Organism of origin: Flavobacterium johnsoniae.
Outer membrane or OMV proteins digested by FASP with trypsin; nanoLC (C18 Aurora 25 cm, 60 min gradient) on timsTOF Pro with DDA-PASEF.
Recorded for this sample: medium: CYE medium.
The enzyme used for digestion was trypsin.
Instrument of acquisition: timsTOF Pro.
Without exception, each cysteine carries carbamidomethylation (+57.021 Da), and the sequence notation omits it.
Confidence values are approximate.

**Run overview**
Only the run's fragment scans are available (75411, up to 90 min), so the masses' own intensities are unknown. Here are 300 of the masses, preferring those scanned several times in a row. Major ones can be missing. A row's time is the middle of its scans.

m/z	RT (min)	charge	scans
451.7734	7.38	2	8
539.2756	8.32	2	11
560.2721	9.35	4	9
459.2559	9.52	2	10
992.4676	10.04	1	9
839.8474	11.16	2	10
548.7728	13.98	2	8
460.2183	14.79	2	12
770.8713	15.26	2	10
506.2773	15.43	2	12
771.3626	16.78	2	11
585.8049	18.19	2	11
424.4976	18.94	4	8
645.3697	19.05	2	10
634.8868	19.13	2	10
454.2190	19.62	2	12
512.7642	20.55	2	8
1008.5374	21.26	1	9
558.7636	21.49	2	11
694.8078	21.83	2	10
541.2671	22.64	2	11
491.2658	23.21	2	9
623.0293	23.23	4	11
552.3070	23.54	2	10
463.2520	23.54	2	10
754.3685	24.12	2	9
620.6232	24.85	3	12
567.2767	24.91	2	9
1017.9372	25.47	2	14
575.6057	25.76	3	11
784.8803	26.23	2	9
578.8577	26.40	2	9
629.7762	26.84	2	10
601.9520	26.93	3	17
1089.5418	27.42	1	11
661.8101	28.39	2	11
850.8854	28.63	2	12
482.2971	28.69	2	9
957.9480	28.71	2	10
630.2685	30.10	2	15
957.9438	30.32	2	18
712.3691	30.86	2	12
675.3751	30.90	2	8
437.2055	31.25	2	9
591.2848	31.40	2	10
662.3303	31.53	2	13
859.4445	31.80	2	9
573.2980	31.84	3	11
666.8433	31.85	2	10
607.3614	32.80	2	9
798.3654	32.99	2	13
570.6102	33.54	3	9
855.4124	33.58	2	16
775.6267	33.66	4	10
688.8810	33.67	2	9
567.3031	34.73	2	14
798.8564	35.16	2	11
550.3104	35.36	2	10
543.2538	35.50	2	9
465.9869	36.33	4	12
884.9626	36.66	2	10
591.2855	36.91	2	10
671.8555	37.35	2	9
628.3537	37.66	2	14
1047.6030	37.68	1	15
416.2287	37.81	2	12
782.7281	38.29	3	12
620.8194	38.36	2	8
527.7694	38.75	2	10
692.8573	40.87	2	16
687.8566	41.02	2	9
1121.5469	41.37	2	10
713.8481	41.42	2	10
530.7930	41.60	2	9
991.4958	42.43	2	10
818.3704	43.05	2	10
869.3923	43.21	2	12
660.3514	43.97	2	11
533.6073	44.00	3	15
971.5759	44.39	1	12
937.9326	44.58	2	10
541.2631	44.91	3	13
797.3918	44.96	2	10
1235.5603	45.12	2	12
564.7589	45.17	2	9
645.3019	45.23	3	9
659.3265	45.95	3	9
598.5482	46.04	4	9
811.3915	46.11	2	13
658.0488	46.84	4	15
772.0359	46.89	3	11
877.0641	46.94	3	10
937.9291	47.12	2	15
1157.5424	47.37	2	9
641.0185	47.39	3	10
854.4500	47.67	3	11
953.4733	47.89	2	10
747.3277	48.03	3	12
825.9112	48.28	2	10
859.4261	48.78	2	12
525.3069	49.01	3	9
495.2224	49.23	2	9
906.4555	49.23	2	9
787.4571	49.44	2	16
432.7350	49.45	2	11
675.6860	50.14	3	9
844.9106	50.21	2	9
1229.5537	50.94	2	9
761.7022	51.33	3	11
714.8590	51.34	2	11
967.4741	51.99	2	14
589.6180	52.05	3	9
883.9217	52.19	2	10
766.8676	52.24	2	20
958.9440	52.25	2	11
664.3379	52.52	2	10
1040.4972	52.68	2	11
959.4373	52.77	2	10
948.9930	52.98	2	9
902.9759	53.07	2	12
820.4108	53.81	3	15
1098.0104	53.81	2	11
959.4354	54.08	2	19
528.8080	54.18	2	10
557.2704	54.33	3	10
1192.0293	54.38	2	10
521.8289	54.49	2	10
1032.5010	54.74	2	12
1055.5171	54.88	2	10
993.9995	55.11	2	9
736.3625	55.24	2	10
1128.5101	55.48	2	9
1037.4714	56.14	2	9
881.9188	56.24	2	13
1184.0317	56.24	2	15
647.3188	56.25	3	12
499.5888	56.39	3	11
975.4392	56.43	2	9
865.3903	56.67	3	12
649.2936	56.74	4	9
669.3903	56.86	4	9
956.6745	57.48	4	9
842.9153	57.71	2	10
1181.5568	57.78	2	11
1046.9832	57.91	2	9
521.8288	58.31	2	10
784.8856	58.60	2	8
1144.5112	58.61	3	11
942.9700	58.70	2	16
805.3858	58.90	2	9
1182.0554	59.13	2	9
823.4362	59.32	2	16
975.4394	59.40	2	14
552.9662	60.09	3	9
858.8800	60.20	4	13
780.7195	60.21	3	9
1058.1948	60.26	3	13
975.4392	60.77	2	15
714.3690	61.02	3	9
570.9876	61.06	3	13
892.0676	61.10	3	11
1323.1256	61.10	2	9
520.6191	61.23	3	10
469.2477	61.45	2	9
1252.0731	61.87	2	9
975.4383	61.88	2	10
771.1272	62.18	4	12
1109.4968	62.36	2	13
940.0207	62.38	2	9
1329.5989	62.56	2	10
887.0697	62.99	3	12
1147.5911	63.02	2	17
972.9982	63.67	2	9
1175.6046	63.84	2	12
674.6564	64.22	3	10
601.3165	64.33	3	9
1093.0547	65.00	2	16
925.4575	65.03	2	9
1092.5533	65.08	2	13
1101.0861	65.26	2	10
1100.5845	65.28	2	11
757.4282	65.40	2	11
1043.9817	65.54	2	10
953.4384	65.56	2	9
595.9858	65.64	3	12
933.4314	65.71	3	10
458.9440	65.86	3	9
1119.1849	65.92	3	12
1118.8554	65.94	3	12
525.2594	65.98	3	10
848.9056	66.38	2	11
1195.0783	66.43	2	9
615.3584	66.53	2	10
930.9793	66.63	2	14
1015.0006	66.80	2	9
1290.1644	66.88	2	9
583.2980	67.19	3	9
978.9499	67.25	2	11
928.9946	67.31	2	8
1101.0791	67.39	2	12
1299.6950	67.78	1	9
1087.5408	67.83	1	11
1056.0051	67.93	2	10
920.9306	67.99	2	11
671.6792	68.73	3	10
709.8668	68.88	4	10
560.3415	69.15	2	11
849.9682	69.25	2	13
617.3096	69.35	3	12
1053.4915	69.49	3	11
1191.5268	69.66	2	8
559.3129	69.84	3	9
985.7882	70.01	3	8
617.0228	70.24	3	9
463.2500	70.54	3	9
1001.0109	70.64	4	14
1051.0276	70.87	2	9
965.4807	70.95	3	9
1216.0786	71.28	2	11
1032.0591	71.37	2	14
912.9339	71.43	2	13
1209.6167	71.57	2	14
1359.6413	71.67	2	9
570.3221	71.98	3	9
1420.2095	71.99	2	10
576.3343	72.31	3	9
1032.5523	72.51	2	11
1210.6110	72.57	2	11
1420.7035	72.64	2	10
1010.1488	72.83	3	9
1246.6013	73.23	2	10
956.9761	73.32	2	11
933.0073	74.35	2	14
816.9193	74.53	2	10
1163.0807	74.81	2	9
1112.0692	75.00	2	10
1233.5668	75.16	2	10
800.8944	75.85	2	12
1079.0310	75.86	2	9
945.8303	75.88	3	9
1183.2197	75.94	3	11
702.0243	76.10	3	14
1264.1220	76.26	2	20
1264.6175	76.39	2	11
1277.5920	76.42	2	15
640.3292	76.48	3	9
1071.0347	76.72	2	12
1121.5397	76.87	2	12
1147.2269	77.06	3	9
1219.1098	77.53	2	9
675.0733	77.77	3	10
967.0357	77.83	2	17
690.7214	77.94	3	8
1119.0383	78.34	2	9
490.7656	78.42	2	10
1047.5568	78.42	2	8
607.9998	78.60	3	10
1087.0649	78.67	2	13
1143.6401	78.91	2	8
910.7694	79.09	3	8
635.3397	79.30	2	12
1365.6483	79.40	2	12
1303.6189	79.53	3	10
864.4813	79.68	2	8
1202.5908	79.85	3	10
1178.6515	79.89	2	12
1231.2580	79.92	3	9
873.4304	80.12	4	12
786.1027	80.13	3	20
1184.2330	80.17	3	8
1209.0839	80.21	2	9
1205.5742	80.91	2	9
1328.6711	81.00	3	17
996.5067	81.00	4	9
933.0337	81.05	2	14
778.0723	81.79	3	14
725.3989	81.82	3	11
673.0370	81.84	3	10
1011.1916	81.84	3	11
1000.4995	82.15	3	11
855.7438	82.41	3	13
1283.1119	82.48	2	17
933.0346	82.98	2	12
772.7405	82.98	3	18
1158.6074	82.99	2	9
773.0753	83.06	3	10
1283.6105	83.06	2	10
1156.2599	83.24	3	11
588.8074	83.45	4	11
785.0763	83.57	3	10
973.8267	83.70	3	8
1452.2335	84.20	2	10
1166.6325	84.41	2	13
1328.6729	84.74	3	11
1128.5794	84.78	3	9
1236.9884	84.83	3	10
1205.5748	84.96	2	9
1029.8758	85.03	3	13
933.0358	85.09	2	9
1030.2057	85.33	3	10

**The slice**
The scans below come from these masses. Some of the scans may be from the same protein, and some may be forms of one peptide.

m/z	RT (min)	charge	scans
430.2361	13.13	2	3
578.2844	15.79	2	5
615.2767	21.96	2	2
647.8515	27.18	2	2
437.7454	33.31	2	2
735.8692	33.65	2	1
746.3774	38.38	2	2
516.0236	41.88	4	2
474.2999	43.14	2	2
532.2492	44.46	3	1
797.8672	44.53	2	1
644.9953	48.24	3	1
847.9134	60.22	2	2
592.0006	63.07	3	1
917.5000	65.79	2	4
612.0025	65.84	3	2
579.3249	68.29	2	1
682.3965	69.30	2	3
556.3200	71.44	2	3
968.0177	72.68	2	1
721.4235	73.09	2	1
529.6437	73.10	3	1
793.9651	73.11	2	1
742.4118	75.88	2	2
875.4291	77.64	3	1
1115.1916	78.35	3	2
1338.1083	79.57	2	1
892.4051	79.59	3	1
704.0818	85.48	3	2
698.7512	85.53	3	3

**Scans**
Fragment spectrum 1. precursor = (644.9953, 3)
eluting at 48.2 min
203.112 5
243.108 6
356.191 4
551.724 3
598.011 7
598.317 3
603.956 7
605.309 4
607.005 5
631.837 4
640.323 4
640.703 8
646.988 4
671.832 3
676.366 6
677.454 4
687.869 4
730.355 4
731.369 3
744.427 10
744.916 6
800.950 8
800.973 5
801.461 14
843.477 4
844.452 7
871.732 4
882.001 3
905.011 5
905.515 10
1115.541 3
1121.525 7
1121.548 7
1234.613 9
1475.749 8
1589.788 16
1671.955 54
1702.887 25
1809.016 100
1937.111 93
Ranking:
- TEINQLIETGKTEEEAK, 90%
Source protein: Arginine--tRNA ligase (argS, A5FND6)
Annotated peaks: 1121.525 -> y10; 1234.613 -> y11; 1475.749 -> y13; 1589.788 -> y14; 1702.887 -> y15

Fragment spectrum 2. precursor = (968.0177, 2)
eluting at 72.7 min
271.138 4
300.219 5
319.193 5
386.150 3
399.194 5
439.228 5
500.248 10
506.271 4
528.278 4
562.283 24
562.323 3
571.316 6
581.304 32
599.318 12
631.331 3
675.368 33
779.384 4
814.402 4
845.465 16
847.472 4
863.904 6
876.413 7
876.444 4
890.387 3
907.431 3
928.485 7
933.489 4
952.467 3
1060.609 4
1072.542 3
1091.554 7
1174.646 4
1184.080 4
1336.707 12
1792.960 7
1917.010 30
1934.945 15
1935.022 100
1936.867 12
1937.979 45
Ranking:
- AAGAGATVYNTIGIIGDATAK, 99%
Source protein: Hypothetical lipoprotein (Fjoh_1407, A5FK33)
Annotated peaks: 319.193 -> y3; 562.283 -> y6; 675.368 -> y7; 845.465 -> y9; 1336.707 -> y13; 1792.960 -> y19; 271.138 -> b4; 399.194 -> b6; 500.248 -> b7; 599.318 -> b8; 876.413 -> b10; 581.304 -> b8-18; 1072.542 -> b12-18; 571.316 -> a8; 1935.022 -> precursor

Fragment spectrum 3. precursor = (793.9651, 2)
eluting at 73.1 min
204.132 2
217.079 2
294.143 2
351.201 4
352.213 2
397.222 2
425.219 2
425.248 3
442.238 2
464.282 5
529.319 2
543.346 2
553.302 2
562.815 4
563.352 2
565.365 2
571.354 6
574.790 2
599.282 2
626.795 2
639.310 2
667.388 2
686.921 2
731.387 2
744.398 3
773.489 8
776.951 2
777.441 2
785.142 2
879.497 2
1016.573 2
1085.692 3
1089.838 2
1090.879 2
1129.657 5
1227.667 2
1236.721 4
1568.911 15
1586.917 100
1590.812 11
Ranking:
- ESLKLNEPLVIFGK, 99%
Source protein: ATP-dependent DNA helicase RecG (Fjoh_2935, A5FFS0)
Annotated peaks: 204.132 -> y2; 351.201 -> y3; 464.282 -> y4; 563.352 -> y5; 773.489 -> y7; 1016.573 -> y9; 1129.657 -> y10; 217.079 -> b2; 571.354 -> b5; 1236.721 -> b11; 543.346 -> a5; 1586.917 -> precursor

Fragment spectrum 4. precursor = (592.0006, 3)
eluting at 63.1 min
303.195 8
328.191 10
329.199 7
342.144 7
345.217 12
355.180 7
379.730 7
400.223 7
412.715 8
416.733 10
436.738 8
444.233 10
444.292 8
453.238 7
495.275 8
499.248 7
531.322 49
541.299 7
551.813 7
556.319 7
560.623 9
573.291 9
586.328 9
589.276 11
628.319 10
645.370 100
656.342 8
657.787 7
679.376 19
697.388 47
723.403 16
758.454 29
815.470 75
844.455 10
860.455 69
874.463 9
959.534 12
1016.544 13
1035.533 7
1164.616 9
Ranking:
- AAKEPLSYVGINSVGLR, 99%
Source protein: Acyl-[acyl-carrier-protein]--UDP-N-acetylglucosamine O-acyltransferase (SAMN05444388_11082, A0A1M5SQ65)
Annotated peaks: 444.292 -> y4; 531.322 -> y5; 645.370 -> y6; 758.454 -> y7; 379.730 -> y7^2+; 815.470 -> y8; 1164.616 -> y11; 400.223 -> b4; 697.388 -> b7; 860.455 -> b8; 959.534 -> b9; 1016.544 -> b10; 328.191 -> y3-17; 679.376 -> b7-18; 556.319 -> b11-18^2+; 586.328 -> precursor-17^3+

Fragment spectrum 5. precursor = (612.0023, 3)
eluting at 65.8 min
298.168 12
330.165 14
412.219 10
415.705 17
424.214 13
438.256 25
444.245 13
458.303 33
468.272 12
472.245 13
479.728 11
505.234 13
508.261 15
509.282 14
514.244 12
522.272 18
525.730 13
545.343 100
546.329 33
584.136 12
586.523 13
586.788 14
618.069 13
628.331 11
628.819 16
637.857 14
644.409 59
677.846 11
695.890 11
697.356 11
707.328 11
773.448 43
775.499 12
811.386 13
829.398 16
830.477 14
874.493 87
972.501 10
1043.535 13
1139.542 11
Ranking:
- TLQTTTNSITEVSVLAR, 90%
Source protein: Hypothetical lipoprotein (Fjoh_1407, A5FK33)
Annotated peaks: 458.303 -> y4; 545.343 -> y5; 644.409 -> y6; 773.448 -> y7; 874.493 -> y8; 695.890 -> y13^2+; 444.245 -> b4; 628.331 -> b6-18; 829.398 -> b8-18; 1043.535 -> b10-18; 330.165 -> internal TEV

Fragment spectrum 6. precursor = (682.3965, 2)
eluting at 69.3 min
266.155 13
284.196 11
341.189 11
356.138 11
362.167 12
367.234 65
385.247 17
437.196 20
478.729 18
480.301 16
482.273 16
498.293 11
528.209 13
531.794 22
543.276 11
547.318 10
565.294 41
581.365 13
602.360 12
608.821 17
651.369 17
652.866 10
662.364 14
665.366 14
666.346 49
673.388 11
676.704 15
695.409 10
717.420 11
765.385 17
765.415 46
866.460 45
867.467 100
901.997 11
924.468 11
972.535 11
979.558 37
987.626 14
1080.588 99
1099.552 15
Ranking:
- GLITITVTPYTGK, 99%
Source protein: Hypothetical lipoprotein (Fjoh_1407, A5FK33)
Annotated peaks: 565.294 -> y5; 666.346 -> y6; 765.415 -> y7; 866.460 -> y8; 979.558 -> y9; 1080.588 -> y10; 284.196 -> b3; 385.247 -> b4; 531.794 -> y10-18^2+; 367.234 -> b4-18; 581.365 -> b6-18; 673.388 -> precursor-18^2+

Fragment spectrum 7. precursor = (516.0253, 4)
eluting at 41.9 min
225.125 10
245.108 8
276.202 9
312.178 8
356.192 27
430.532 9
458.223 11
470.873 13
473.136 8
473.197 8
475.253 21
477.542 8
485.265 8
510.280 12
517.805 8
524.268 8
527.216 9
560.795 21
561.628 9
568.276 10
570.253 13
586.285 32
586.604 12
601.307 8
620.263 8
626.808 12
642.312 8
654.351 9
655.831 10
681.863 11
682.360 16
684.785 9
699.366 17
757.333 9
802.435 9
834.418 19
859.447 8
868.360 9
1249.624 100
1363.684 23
Ranking:
- TEINQLIETGKTEEEAKK, 90%
Source protein: Arginine--tRNA ligase (argS, A5FND6)
Annotated peaks: 834.418 -> y7; 510.280 -> y9^2+; 560.795 -> y10^2+; 1249.624 -> y11; 681.863 -> y12^2+; 802.435 -> y14^2+; 859.447 -> y15^2+; 458.223 -> b4; 586.285 -> b5; 699.366 -> b6; 568.276 -> b5-18; 356.192 -> internal INQ; 682.360 -> y12^2+ M+1

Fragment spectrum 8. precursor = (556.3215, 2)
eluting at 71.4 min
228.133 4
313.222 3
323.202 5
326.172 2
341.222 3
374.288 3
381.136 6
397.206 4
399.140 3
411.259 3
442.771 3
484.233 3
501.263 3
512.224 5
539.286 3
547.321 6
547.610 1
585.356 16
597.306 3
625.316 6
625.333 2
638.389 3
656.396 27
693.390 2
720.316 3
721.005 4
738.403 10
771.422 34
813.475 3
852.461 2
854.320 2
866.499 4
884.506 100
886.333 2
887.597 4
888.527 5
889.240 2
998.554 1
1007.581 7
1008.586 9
Ranking:
- NILDAPDLLK, 99%
Source protein: Elongation factor P (efp, A5FFT9)
Annotated peaks: 585.356 -> y5; 656.396 -> y6; 771.422 -> y7; 884.506 -> y8; 228.133 -> b2; 341.222 -> b3; 638.389 -> y6-18; 866.499 -> y8-18; 323.202 -> b3-18; 313.222 -> a3; 547.321 -> precursor-18^2+; 326.172 -> internal PDL; 397.206 -> internal LDAP

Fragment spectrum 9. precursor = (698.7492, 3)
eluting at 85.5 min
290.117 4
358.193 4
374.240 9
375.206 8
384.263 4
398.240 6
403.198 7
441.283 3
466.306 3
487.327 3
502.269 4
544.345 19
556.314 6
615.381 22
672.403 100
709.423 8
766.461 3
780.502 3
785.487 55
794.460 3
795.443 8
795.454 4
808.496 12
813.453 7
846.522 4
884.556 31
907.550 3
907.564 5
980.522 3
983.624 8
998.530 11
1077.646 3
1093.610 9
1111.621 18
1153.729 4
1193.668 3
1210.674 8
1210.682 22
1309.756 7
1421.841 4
Ranking:
- MGTIPTLVGAGLVVIGAGLGLGK, 99%
Source protein: ATP synthase subunit c (atpE, A0A1B2TZ51)
Annotated peaks: 374.240 -> y4; 487.327 -> y5; 544.345 -> y6; 615.381 -> y7; 672.403 -> y8; 785.487 -> y9; 884.556 -> y10; 983.624 -> y11; 1153.729 -> y13; 846.522 -> y19^2+; 290.117 -> b3; 403.198 -> b4; 813.453 -> b8; 998.530 -> b11; 1111.621 -> b12; 1210.682 -> b13; 1309.756 -> b14; 795.443 -> b8-18; 980.522 -> b11-18; 1093.610 -> b12-18; 375.206 -> a4

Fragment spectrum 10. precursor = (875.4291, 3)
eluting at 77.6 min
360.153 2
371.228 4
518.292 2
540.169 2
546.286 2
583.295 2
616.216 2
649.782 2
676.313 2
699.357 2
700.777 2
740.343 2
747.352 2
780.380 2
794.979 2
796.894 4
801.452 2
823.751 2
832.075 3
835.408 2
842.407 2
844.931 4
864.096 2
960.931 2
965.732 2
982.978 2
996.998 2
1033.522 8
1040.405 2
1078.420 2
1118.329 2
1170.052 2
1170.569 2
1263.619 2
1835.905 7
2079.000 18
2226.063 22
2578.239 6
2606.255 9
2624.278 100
Ranking:
- VGELFNEFYQNHLPFDLTNAQK, 90%
Source protein: ATP-dependent DNA helicase RecG (Fjoh_2935, A5FFS0)
Annotated peaks: 1033.522 -> y9; 699.357 -> y12^2+; 844.931 -> y14^2+; 982.978 -> y16^2+; 2079.000 -> y17; 2226.063 -> y18; 842.407 -> y21^3+; 546.286 -> b5; 1835.905 -> b15; 2624.278 -> precursor; 360.153 -> internal PFD

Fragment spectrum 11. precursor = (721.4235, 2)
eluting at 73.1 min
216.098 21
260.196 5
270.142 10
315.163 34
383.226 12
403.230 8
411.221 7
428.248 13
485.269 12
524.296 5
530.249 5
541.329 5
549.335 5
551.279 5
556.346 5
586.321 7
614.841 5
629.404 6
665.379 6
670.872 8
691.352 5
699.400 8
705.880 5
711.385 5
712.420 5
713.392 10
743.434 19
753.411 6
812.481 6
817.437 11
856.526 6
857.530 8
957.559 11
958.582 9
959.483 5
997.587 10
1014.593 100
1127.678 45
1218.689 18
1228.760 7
Ranking:
- TNVIGTINLLNAAK, 99%
Source protein: dTDP-glucose 4,6-dehydratase (Fjoh_0354, A5FN32)
Annotated peaks: 403.230 -> y4; 629.404 -> y6; 743.434 -> y7; 856.526 -> y8; 957.559 -> y9; 1014.593 -> y10; 1127.678 -> y11; 216.098 -> b2; 315.163 -> b3; 428.248 -> b4; 485.269 -> b5; 586.321 -> b6; 699.400 -> b7; 997.587 -> y10-17; 411.221 -> b4-17; 712.420 -> precursor-18^2+

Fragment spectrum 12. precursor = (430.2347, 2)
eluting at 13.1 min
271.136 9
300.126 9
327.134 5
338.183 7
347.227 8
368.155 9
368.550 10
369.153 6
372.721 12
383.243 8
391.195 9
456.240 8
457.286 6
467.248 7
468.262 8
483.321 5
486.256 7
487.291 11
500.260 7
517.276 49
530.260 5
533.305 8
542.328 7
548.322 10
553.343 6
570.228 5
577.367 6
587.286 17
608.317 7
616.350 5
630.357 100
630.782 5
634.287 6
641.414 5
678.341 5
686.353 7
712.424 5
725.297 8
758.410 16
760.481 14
Ranking:
- TQIINDR, 85%
Source protein: Arginine--tRNA ligase (argS, A5FND6)
Annotated peaks: 517.276 -> y4; 630.357 -> y5; 758.410 -> y6

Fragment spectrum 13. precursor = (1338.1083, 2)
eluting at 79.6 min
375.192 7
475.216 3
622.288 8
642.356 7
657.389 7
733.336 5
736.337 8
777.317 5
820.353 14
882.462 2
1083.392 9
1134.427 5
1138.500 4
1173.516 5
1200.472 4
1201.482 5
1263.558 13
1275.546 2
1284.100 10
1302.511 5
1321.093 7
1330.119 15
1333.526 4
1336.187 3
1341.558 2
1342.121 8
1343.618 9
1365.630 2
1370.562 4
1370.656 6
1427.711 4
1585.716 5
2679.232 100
Ranking:
- VPYDFNDWYLVGDATVSGWDNNK, 90%
Source protein: Hypothetical lipoprotein (Fjoh_1407, A5FK33)
Annotated peaks: 375.192 -> y3; 733.336 -> y6; 820.353 -> y7; 1263.558 -> y12; 475.216 -> b4; 622.288 -> b5; 736.337 -> b6

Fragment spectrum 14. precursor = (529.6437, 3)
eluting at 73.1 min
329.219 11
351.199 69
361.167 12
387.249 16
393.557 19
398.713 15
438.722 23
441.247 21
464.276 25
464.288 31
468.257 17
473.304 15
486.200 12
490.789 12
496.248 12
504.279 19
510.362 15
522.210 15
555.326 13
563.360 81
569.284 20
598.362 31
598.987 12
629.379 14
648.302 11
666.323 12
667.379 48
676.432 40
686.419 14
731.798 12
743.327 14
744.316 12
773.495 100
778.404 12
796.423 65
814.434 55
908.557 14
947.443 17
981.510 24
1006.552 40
Same neutral mass as scan 3, in a different charge state and at about the same time. Shared peaks include that scan's y3, y4, y5 and y7.
Ranking:
- ESLKLNEPLVIFGK, 90%
Source protein: ATP-dependent DNA helicase RecG (Fjoh_2935, A5FFS0)
Annotated peaks: 351.199 -> y3; 464.288 -> y4; 563.360 -> y5; 676.432 -> y6; 773.495 -> y7; 387.249 -> y7^2+; 629.379 -> y11^2+; 814.434 -> b7; 667.379 -> b6-18; 796.423 -> b7-18; 398.713 -> b7-18^2+; 1006.552 -> b9-18; 504.279 -> b9-17^2+; 329.219 -> internal SLK

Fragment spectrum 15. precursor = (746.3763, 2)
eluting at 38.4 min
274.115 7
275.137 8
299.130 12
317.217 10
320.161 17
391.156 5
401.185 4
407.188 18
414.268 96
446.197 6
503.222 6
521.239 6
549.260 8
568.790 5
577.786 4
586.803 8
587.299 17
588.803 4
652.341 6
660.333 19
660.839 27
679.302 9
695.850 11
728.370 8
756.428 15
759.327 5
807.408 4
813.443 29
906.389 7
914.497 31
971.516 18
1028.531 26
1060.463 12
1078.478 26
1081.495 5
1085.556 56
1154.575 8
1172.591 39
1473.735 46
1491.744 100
Ranking:
- TAFSGGGTGDNIPVAK, 99%
Source protein: Hypothetical lipoprotein (Fjoh_1407, A5FK33)
Annotated peaks: 317.217 -> y3; 414.268 -> y4; 756.428 -> y7; 813.443 -> y8; 914.497 -> y9; 971.516 -> y10; 1028.531 -> y11; 1085.556 -> y12; 1172.591 -> y13; 586.803 -> y13^2+; 660.333 -> y14^2+; 695.850 -> y15^2+; 320.161 -> b3; 407.188 -> b4; 521.239 -> b6; 679.302 -> b8; 1078.478 -> b12; 1154.575 -> y13-18; 577.786 -> y13-18^2+; 446.197 -> b5-18; 503.222 -> b6-18; 1060.463 -> b12-18; 1491.744 -> precursor; 660.839 -> y14^2+ M+1

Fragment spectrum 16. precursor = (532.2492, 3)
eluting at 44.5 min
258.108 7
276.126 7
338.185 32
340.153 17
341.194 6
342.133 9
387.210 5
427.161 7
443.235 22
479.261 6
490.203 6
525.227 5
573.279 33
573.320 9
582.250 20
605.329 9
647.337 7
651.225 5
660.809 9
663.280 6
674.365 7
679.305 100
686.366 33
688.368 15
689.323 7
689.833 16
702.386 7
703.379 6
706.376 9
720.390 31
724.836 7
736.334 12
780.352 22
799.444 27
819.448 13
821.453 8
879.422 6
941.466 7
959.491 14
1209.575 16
Ranking:
- GAEQSYCILMTGHK, 99%
Source protein: ATP-dependent DNA helicase RecG (Fjoh_2935, A5FFS0)
Annotated peaks: 341.194 -> y3; 573.279 -> y5; 686.366 -> y6; 799.444 -> y7; 959.491 -> y8; 1209.575 -> y10; 258.108 -> b3; 941.466 -> y8-18; 660.809 -> y11-17^2+; 724.836 -> y12-18^2+

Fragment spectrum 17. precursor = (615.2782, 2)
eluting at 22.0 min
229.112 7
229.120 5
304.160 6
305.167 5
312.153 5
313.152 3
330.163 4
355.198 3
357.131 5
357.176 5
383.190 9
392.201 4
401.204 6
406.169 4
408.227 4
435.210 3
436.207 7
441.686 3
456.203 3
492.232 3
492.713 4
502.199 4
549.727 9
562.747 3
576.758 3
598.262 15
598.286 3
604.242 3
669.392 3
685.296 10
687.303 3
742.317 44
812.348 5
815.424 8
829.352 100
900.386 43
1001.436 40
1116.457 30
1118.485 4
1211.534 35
Ranking:
- IDTASGSYMER, 99%
Source protein: Elongation factor P (efp, A5FFT9)
Annotated peaks: 304.160 -> y2; 435.210 -> y3; 598.262 -> y4; 685.296 -> y5; 742.317 -> y6; 829.352 -> y7; 900.386 -> y8; 1001.436 -> y9; 1116.457 -> y10; 229.120 -> b2; 330.163 -> b3; 401.204 -> b4; 406.169 -> y7-18^2+; 441.686 -> y8-18^2+; 492.713 -> y9-17^2+; 549.727 -> y10-18^2+; 312.153 -> b3-18; 383.190 -> b4-18

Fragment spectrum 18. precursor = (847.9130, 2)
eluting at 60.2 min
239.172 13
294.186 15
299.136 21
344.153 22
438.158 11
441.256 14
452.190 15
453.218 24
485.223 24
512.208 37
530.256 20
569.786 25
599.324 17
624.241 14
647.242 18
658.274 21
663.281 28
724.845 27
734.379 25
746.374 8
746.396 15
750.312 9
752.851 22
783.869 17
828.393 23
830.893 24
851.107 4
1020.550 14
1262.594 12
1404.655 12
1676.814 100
Ranking:
- SAANANEYKFTGFFK, 90%
Source protein: Hypothetical lipoprotein (Fjoh_1407, A5FK33)
Annotated peaks: 294.186 -> y2; 441.256 -> y3; 599.324 -> y5; 746.396 -> y6; 344.153 -> b4; 658.274 -> b7; 724.845 -> y12-17^2+; 512.208 -> b6-17; 453.218 -> internal FTGF

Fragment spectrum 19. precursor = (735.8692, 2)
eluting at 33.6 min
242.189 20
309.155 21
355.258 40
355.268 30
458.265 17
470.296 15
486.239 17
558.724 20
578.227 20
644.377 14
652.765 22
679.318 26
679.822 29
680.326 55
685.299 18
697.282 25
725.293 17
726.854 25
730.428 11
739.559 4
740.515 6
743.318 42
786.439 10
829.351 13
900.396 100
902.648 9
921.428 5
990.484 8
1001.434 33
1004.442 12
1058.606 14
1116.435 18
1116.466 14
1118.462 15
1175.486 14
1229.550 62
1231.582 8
Compared with scan 17, this peptide measures about 241.18 Da heavier. Recurring here: that scan's y5, y7, y8, y9 and y10. Shifted by that mass: scan 17's b2 to 470.296 (b4 here).
Ranking:
- IKIDTASGSYMER, 99%
Source protein: Elongation factor P (efp, A5FFT9)
Annotated peaks: 685.299 -> y5; 829.351 -> y7; 900.396 -> y8; 1001.434 -> y9; 1116.466 -> y10; 1229.550 -> y11; 679.318 -> y12^2+; 242.189 -> b2; 355.268 -> b3; 470.296 -> b4; 786.439 -> b8; 725.293 -> y6-17; 726.854 -> precursor-18^2+; 458.265 -> internal KIDT; 679.822 -> y12^2+ M+1

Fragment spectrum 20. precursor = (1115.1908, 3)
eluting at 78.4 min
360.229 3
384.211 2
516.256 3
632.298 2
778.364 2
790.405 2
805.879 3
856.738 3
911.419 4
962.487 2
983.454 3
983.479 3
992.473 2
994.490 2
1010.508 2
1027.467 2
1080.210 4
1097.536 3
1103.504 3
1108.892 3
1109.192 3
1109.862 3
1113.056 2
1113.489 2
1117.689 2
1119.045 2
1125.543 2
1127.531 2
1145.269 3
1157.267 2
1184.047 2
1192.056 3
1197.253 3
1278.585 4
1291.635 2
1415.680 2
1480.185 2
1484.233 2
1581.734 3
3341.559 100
Ranking:
- VSSLEDFAIEVTSEPEKDFNNAMGQESLTR, 90%
Source protein: Fjo17 (fjo17, Q8KRP1)
Annotated peaks: 790.405 -> y7; 992.473 -> y9; 805.879 -> y14^2+; 983.454 -> y17^2+; 516.256 -> b5; 778.364 -> b7; 962.487 -> b9; 1291.635 -> b12; 1109.192 -> precursor-18^3+

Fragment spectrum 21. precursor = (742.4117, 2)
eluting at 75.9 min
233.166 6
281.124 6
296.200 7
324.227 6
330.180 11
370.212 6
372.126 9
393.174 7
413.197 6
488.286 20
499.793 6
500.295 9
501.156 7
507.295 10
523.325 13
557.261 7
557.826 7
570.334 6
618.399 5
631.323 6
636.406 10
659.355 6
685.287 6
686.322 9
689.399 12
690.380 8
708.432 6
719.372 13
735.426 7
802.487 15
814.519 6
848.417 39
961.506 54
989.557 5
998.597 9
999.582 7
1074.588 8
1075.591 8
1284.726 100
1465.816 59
Ranking:
- QAPIIIEAQEMLK, 90%
Source protein: Arginine--tRNA ligase (argS, A5FND6)
Annotated peaks: 719.372 -> y6; 848.417 -> y7; 961.506 -> y8; 1074.588 -> y9; 1284.726 -> y11; 523.325 -> b5; 636.406 -> b6; 618.399 -> b6-18; 1075.591 -> b10-18; 324.227 -> internal PII

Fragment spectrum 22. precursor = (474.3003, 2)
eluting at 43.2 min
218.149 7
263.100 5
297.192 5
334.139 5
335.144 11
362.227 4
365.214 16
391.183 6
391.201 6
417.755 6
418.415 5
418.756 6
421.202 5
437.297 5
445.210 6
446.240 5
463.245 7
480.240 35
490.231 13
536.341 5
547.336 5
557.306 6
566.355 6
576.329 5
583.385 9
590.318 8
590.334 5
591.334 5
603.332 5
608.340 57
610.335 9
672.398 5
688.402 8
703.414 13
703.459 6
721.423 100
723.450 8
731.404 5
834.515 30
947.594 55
Ranking:
- LLIKDFAK, 99%
Source protein: Fjo17 (fjo17, Q8KRP1)
Annotated peaks: 218.149 -> y2; 365.214 -> y3; 480.240 -> y4; 608.340 -> y5; 721.423 -> y6; 834.515 -> y7; 417.755 -> y7^2+; 583.385 -> b5; 590.334 -> y5-18; 703.414 -> y6-18; 566.355 -> b5-17; 947.594 -> precursor; 263.100 -> internal DF; 334.139 -> internal DFA

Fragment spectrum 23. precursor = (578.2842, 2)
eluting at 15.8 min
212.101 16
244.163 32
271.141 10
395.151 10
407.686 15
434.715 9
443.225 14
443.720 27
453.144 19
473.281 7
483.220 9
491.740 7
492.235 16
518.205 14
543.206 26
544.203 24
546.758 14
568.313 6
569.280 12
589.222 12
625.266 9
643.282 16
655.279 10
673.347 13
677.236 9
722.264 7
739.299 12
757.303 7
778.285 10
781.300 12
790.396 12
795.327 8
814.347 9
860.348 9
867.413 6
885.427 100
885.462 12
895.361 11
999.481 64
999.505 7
Ranking:
- GVNPDSNEVPK, 90%
Source protein: Fjo17 (fjo17, Q8KRP1)
Annotated peaks: 244.163 -> y2; 673.347 -> y6; 885.427 -> y8; 443.225 -> y8^2+; 999.481 -> y9; 271.141 -> b3; 483.220 -> b5; 568.313 -> y5-18; 867.413 -> y8-18; 795.327 -> b8-18; 569.280 -> precursor-18^2+; 212.101 -> internal NP; 543.206 -> internal PDSNE

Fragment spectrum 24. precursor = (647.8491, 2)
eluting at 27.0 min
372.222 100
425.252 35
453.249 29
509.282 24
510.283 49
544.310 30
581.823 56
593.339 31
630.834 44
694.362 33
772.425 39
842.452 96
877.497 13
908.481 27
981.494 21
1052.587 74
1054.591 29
Ranking:
- NQPLAYVHPGAK, 90%
Source protein: Acyl-[acyl-carrier-protein]--UDP-N-acetylglucosamine O-acyltransferase (SAMN05444388_11082, A0A1M5SQ65)
Annotated peaks: 372.222 -> y4; 509.282 -> y5; 842.452 -> y8; 1052.587 -> y10; 453.249 -> b4; 425.252 -> a4; 544.310 -> internal PLAYV

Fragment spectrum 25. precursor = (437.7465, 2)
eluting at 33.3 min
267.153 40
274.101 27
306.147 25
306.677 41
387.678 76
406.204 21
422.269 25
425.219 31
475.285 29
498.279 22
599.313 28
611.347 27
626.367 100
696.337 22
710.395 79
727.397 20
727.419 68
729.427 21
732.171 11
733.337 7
Ranking:
- FTGFFKK, 98%
Source protein: Hypothetical lipoprotein (Fjoh_1407, A5FK33)
Annotated peaks: 422.269 -> y3; 626.367 -> y5; 727.419 -> y6; 306.147 -> b3; 710.395 -> y6-17

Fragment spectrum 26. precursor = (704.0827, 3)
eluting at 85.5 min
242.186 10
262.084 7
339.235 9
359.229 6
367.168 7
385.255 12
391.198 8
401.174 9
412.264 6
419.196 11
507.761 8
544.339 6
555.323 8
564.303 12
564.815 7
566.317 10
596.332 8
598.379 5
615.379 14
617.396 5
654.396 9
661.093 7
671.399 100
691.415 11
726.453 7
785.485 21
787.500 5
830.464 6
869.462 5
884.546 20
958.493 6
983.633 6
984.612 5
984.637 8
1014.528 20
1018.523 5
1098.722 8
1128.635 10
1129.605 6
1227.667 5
Relative to scan 9, the neutral mass is about 16.00 Da heavier. The peaks in common include that scan's y6, y7, y9, y10 and y11. Shifted by that mass: scan 9's b4 to 419.196, b11 to 1014.528.
Ranking:
- M[+15.9949]GTIPTLVGAGLVVIGAGLGLGK, 90%
Source protein: ATP synthase subunit c (atpE, A0A1B2TZ51)
Annotated peaks: 544.339 -> y6; 615.379 -> y7; 785.485 -> y9; 884.546 -> y10; 983.633 -> y11; 419.196 -> b4; 1014.528 -> b11; 391.198 -> a4; 984.637 -> y11 M+1

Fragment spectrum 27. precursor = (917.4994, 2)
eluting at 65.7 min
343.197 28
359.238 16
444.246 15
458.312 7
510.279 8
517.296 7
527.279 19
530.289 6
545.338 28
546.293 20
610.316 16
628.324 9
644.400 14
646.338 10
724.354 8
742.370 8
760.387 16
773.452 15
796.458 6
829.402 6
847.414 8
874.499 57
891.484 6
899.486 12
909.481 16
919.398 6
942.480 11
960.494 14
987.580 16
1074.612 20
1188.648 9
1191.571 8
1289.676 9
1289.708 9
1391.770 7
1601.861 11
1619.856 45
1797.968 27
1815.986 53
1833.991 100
The same neutral mass as scan 5, in a different charge state and at about the same time. Shared peaks include that scan's b4, y4, y5, y6, y7 and y8.
Ranking:
- TLQTTTNSITEVSVLAR, 99%
Source protein: Hypothetical lipoprotein (Fjoh_1407, A5FK33)
Annotated peaks: 359.238 -> y3; 458.312 -> y4; 545.338 -> y5; 644.400 -> y6; 773.452 -> y7; 874.499 -> y8; 987.580 -> y9; 1074.612 -> y10; 1188.648 -> y11; 1289.708 -> y12; 1619.856 -> y15; 343.197 -> b3; 444.246 -> b4; 646.338 -> b6; 760.387 -> b7; 847.414 -> b8; 960.494 -> b9; 1289.676 -> b12; 1601.861 -> y15-18; 527.279 -> b5-18; 628.324 -> b6-18; 742.370 -> b7-18; 829.402 -> b8-18; 942.480 -> b9-18; 1833.991 -> precursor

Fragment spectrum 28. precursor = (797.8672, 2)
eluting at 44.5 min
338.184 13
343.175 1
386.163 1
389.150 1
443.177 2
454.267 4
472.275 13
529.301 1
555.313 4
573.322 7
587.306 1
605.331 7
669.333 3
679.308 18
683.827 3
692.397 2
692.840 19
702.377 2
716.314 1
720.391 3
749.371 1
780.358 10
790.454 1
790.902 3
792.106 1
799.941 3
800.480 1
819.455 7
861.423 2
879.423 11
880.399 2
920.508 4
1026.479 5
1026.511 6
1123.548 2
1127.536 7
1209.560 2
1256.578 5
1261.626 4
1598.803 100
Ranking:
- GAEQSYCILMTGHK, 60%
Source protein: ATP-dependent DNA helicase RecG (Fjoh_2935, A5FFS0), if the peptide is right
Annotated peaks: 1209.560 -> y10; 669.333 -> y11^2+; 386.163 -> b4; 716.314 -> b13-17^2+

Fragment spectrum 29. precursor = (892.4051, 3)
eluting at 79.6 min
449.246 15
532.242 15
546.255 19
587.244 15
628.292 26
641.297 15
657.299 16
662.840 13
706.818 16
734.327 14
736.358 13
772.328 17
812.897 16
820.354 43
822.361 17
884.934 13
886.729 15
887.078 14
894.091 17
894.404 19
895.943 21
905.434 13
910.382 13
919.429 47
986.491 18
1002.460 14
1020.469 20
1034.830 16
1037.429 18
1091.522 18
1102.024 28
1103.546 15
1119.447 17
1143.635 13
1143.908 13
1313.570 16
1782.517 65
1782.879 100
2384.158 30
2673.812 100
Ranking:
- VPYDFNDWYLVGDATVSGWDNNK, 90%
Source protein: Hypothetical lipoprotein (Fjoh_1407, A5FK33)
Annotated peaks: 820.354 -> y7; 919.429 -> y8; 1020.469 -> y9; 1091.522 -> y10; 546.255 -> y10^2+; 1037.429 -> b8; 1313.570 -> b10; 1002.460 -> y9-18; 886.729 -> precursor-17^3+

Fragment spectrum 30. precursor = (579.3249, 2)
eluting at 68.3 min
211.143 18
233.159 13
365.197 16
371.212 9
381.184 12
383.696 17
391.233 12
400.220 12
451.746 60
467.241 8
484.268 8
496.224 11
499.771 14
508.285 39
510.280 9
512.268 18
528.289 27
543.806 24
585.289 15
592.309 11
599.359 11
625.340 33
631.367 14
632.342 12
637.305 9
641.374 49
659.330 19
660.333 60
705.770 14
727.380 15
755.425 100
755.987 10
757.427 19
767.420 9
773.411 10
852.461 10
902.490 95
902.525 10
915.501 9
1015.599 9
Ranking:
- AALFNIHFPK, 70%
- AAIFNIHFPK, 25%
Leucine and isoleucine cannot be told apart here.
Source protein: ATP-dependent DNA helicase RecG (Fjoh_2935, A5FFS0)
Annotated peaks, taking the likeliest candidate: 391.233 -> y3; 528.289 -> y4; 641.374 -> y5; 755.425 -> y6; 902.490 -> y7; 451.746 -> y7^2+; 508.285 -> y8^2+; 543.806 -> y9^2+; 767.420 -> b7; 510.280 -> y4-18; 499.771 -> y8-17^2+

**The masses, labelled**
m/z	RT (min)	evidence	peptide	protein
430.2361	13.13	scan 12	TQIINDR	argS
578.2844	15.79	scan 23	GVNPDSNEVPK	fjo17
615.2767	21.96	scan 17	IDTASGSYMER	efp
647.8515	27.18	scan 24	NQPLAYVHPGAK	Acyl-[acyl-carrier-protein]--UDP-N-acetylglucosamine O-acyltransferase (A0A1M5SQ65)
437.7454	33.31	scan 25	FTGFFKK	Hypothetical lipoprotein (A5FK33)
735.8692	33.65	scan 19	IKIDTASGSYMER	efp
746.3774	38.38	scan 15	TAFSGGGTGDNIPVAK	Hypothetical lipoprotein (A5FK33)
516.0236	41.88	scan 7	TEINQLIETGKTEEEAKK	argS
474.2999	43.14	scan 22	LLIKDFAK	fjo17
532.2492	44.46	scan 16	GAEQSYCILMTGHK	ATP-dependent DNA helicase RecG (A5FFS0)
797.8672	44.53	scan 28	GAEQSYCILMTGHK (uncertain)	ATP-dependent DNA helicase RecG (A5FFS0), if the peptide is right
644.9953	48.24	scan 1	TEINQLIETGKTEEEAK	argS
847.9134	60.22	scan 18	SAANANEYKFTGFFK	Hypothetical lipoprotein (A5FK33)
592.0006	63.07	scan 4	AAKEPLSYVGINSVGLR	Acyl-[acyl-carrier-protein]--UDP-N-acetylglucosamine O-acyltransferase (A0A1M5SQ65)
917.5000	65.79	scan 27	TLQTTTNSITEVSVLAR	Hypothetical lipoprotein (A5FK33)
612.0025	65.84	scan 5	TLQTTTNSITEVSVLAR	Hypothetical lipoprotein (A5FK33)
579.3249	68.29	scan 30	AALFNIHFPK (I or L uncertain)	ATP-dependent DNA helicase RecG (A5FFS0)
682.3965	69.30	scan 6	GLITITVTPYTGK	Hypothetical lipoprotein (A5FK33)
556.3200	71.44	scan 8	NILDAPDLLK	efp
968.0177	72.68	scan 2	AAGAGATVYNTIGIIGDATAK	Hypothetical lipoprotein (A5FK33)
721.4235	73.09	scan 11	TNVIGTINLLNAAK	dTDP-glucose 4,6-dehydratase (A5FN32)
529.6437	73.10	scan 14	ESLKLNEPLVIFGK	ATP-dependent DNA helicase RecG (A5FFS0)
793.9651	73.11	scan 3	ESLKLNEPLVIFGK	ATP-dependent DNA helicase RecG (A5FFS0)
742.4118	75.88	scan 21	QAPIIIEAQEMLK	argS
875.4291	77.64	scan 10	VGELFNEFYQNHLPFDLTNAQK	ATP-dependent DNA helicase RecG (A5FFS0)
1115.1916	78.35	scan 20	VSSLEDFAIEVTSEPEKDFNNAMGQESLTR	fjo17
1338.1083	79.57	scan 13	VPYDFNDWYLVGDATVSGWDNNK	Hypothetical lipoprotein (A5FK33)
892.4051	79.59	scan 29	VPYDFNDWYLVGDATVSGWDNNK	Hypothetical lipoprotein (A5FK33)
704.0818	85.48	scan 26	M[+15.9949]GTIPTLVGAGLVVIGAGLGLGK	atpE
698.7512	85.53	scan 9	MGTIPTLVGAGLVVIGAGLGLGK	atpE

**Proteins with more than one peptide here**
- Scans 1, 7, 12 and 21: 4 peptides of Arginine--tRNA ligase (argS, A5FND6). These scans cover residues 157-163 and 207-237 of its 592 residues.
- Scans 2, 5, 6, 13, 15, 18, 25, 27 and 29: 7 peptides of Hypothetical lipoprotein (Fjoh_1407, A5FK33). These scans cover residues 92-108, 145-180, 188-203, 265-285 and 331-346 of its 366 residues.
- Scans 3, 10, 14, 16 and 30: 4 peptides of ATP-dependent DNA helicase RecG (Fjoh_2935, A5FFS0). These scans cover residues 108-121, 204-213, 256-277 and 589-602 of its 702 residues. Scan 28 may belong here too.
- Scans 4 and 24: 2 peptides of Acyl-[acyl-carrier-protein]--UDP-N-acetylglucosamine O-acyltransferase (SAMN05444388_11082, A0A1M5SQ65). These scans cover residues 2-13 and 180-196 of its 261 residues.
- Scans 8, 17 and 19: 3 peptides of Elongation factor P (efp, A5FFT9). These scans cover residues 96-105 and 173-185 of its 188 residues.
- Scans 20, 22 and 23: 3 peptides of Fjo17 (fjo17, Q8KRP1). These scans cover residues 67-77, 143-150 and 292-321 of its 417 residues.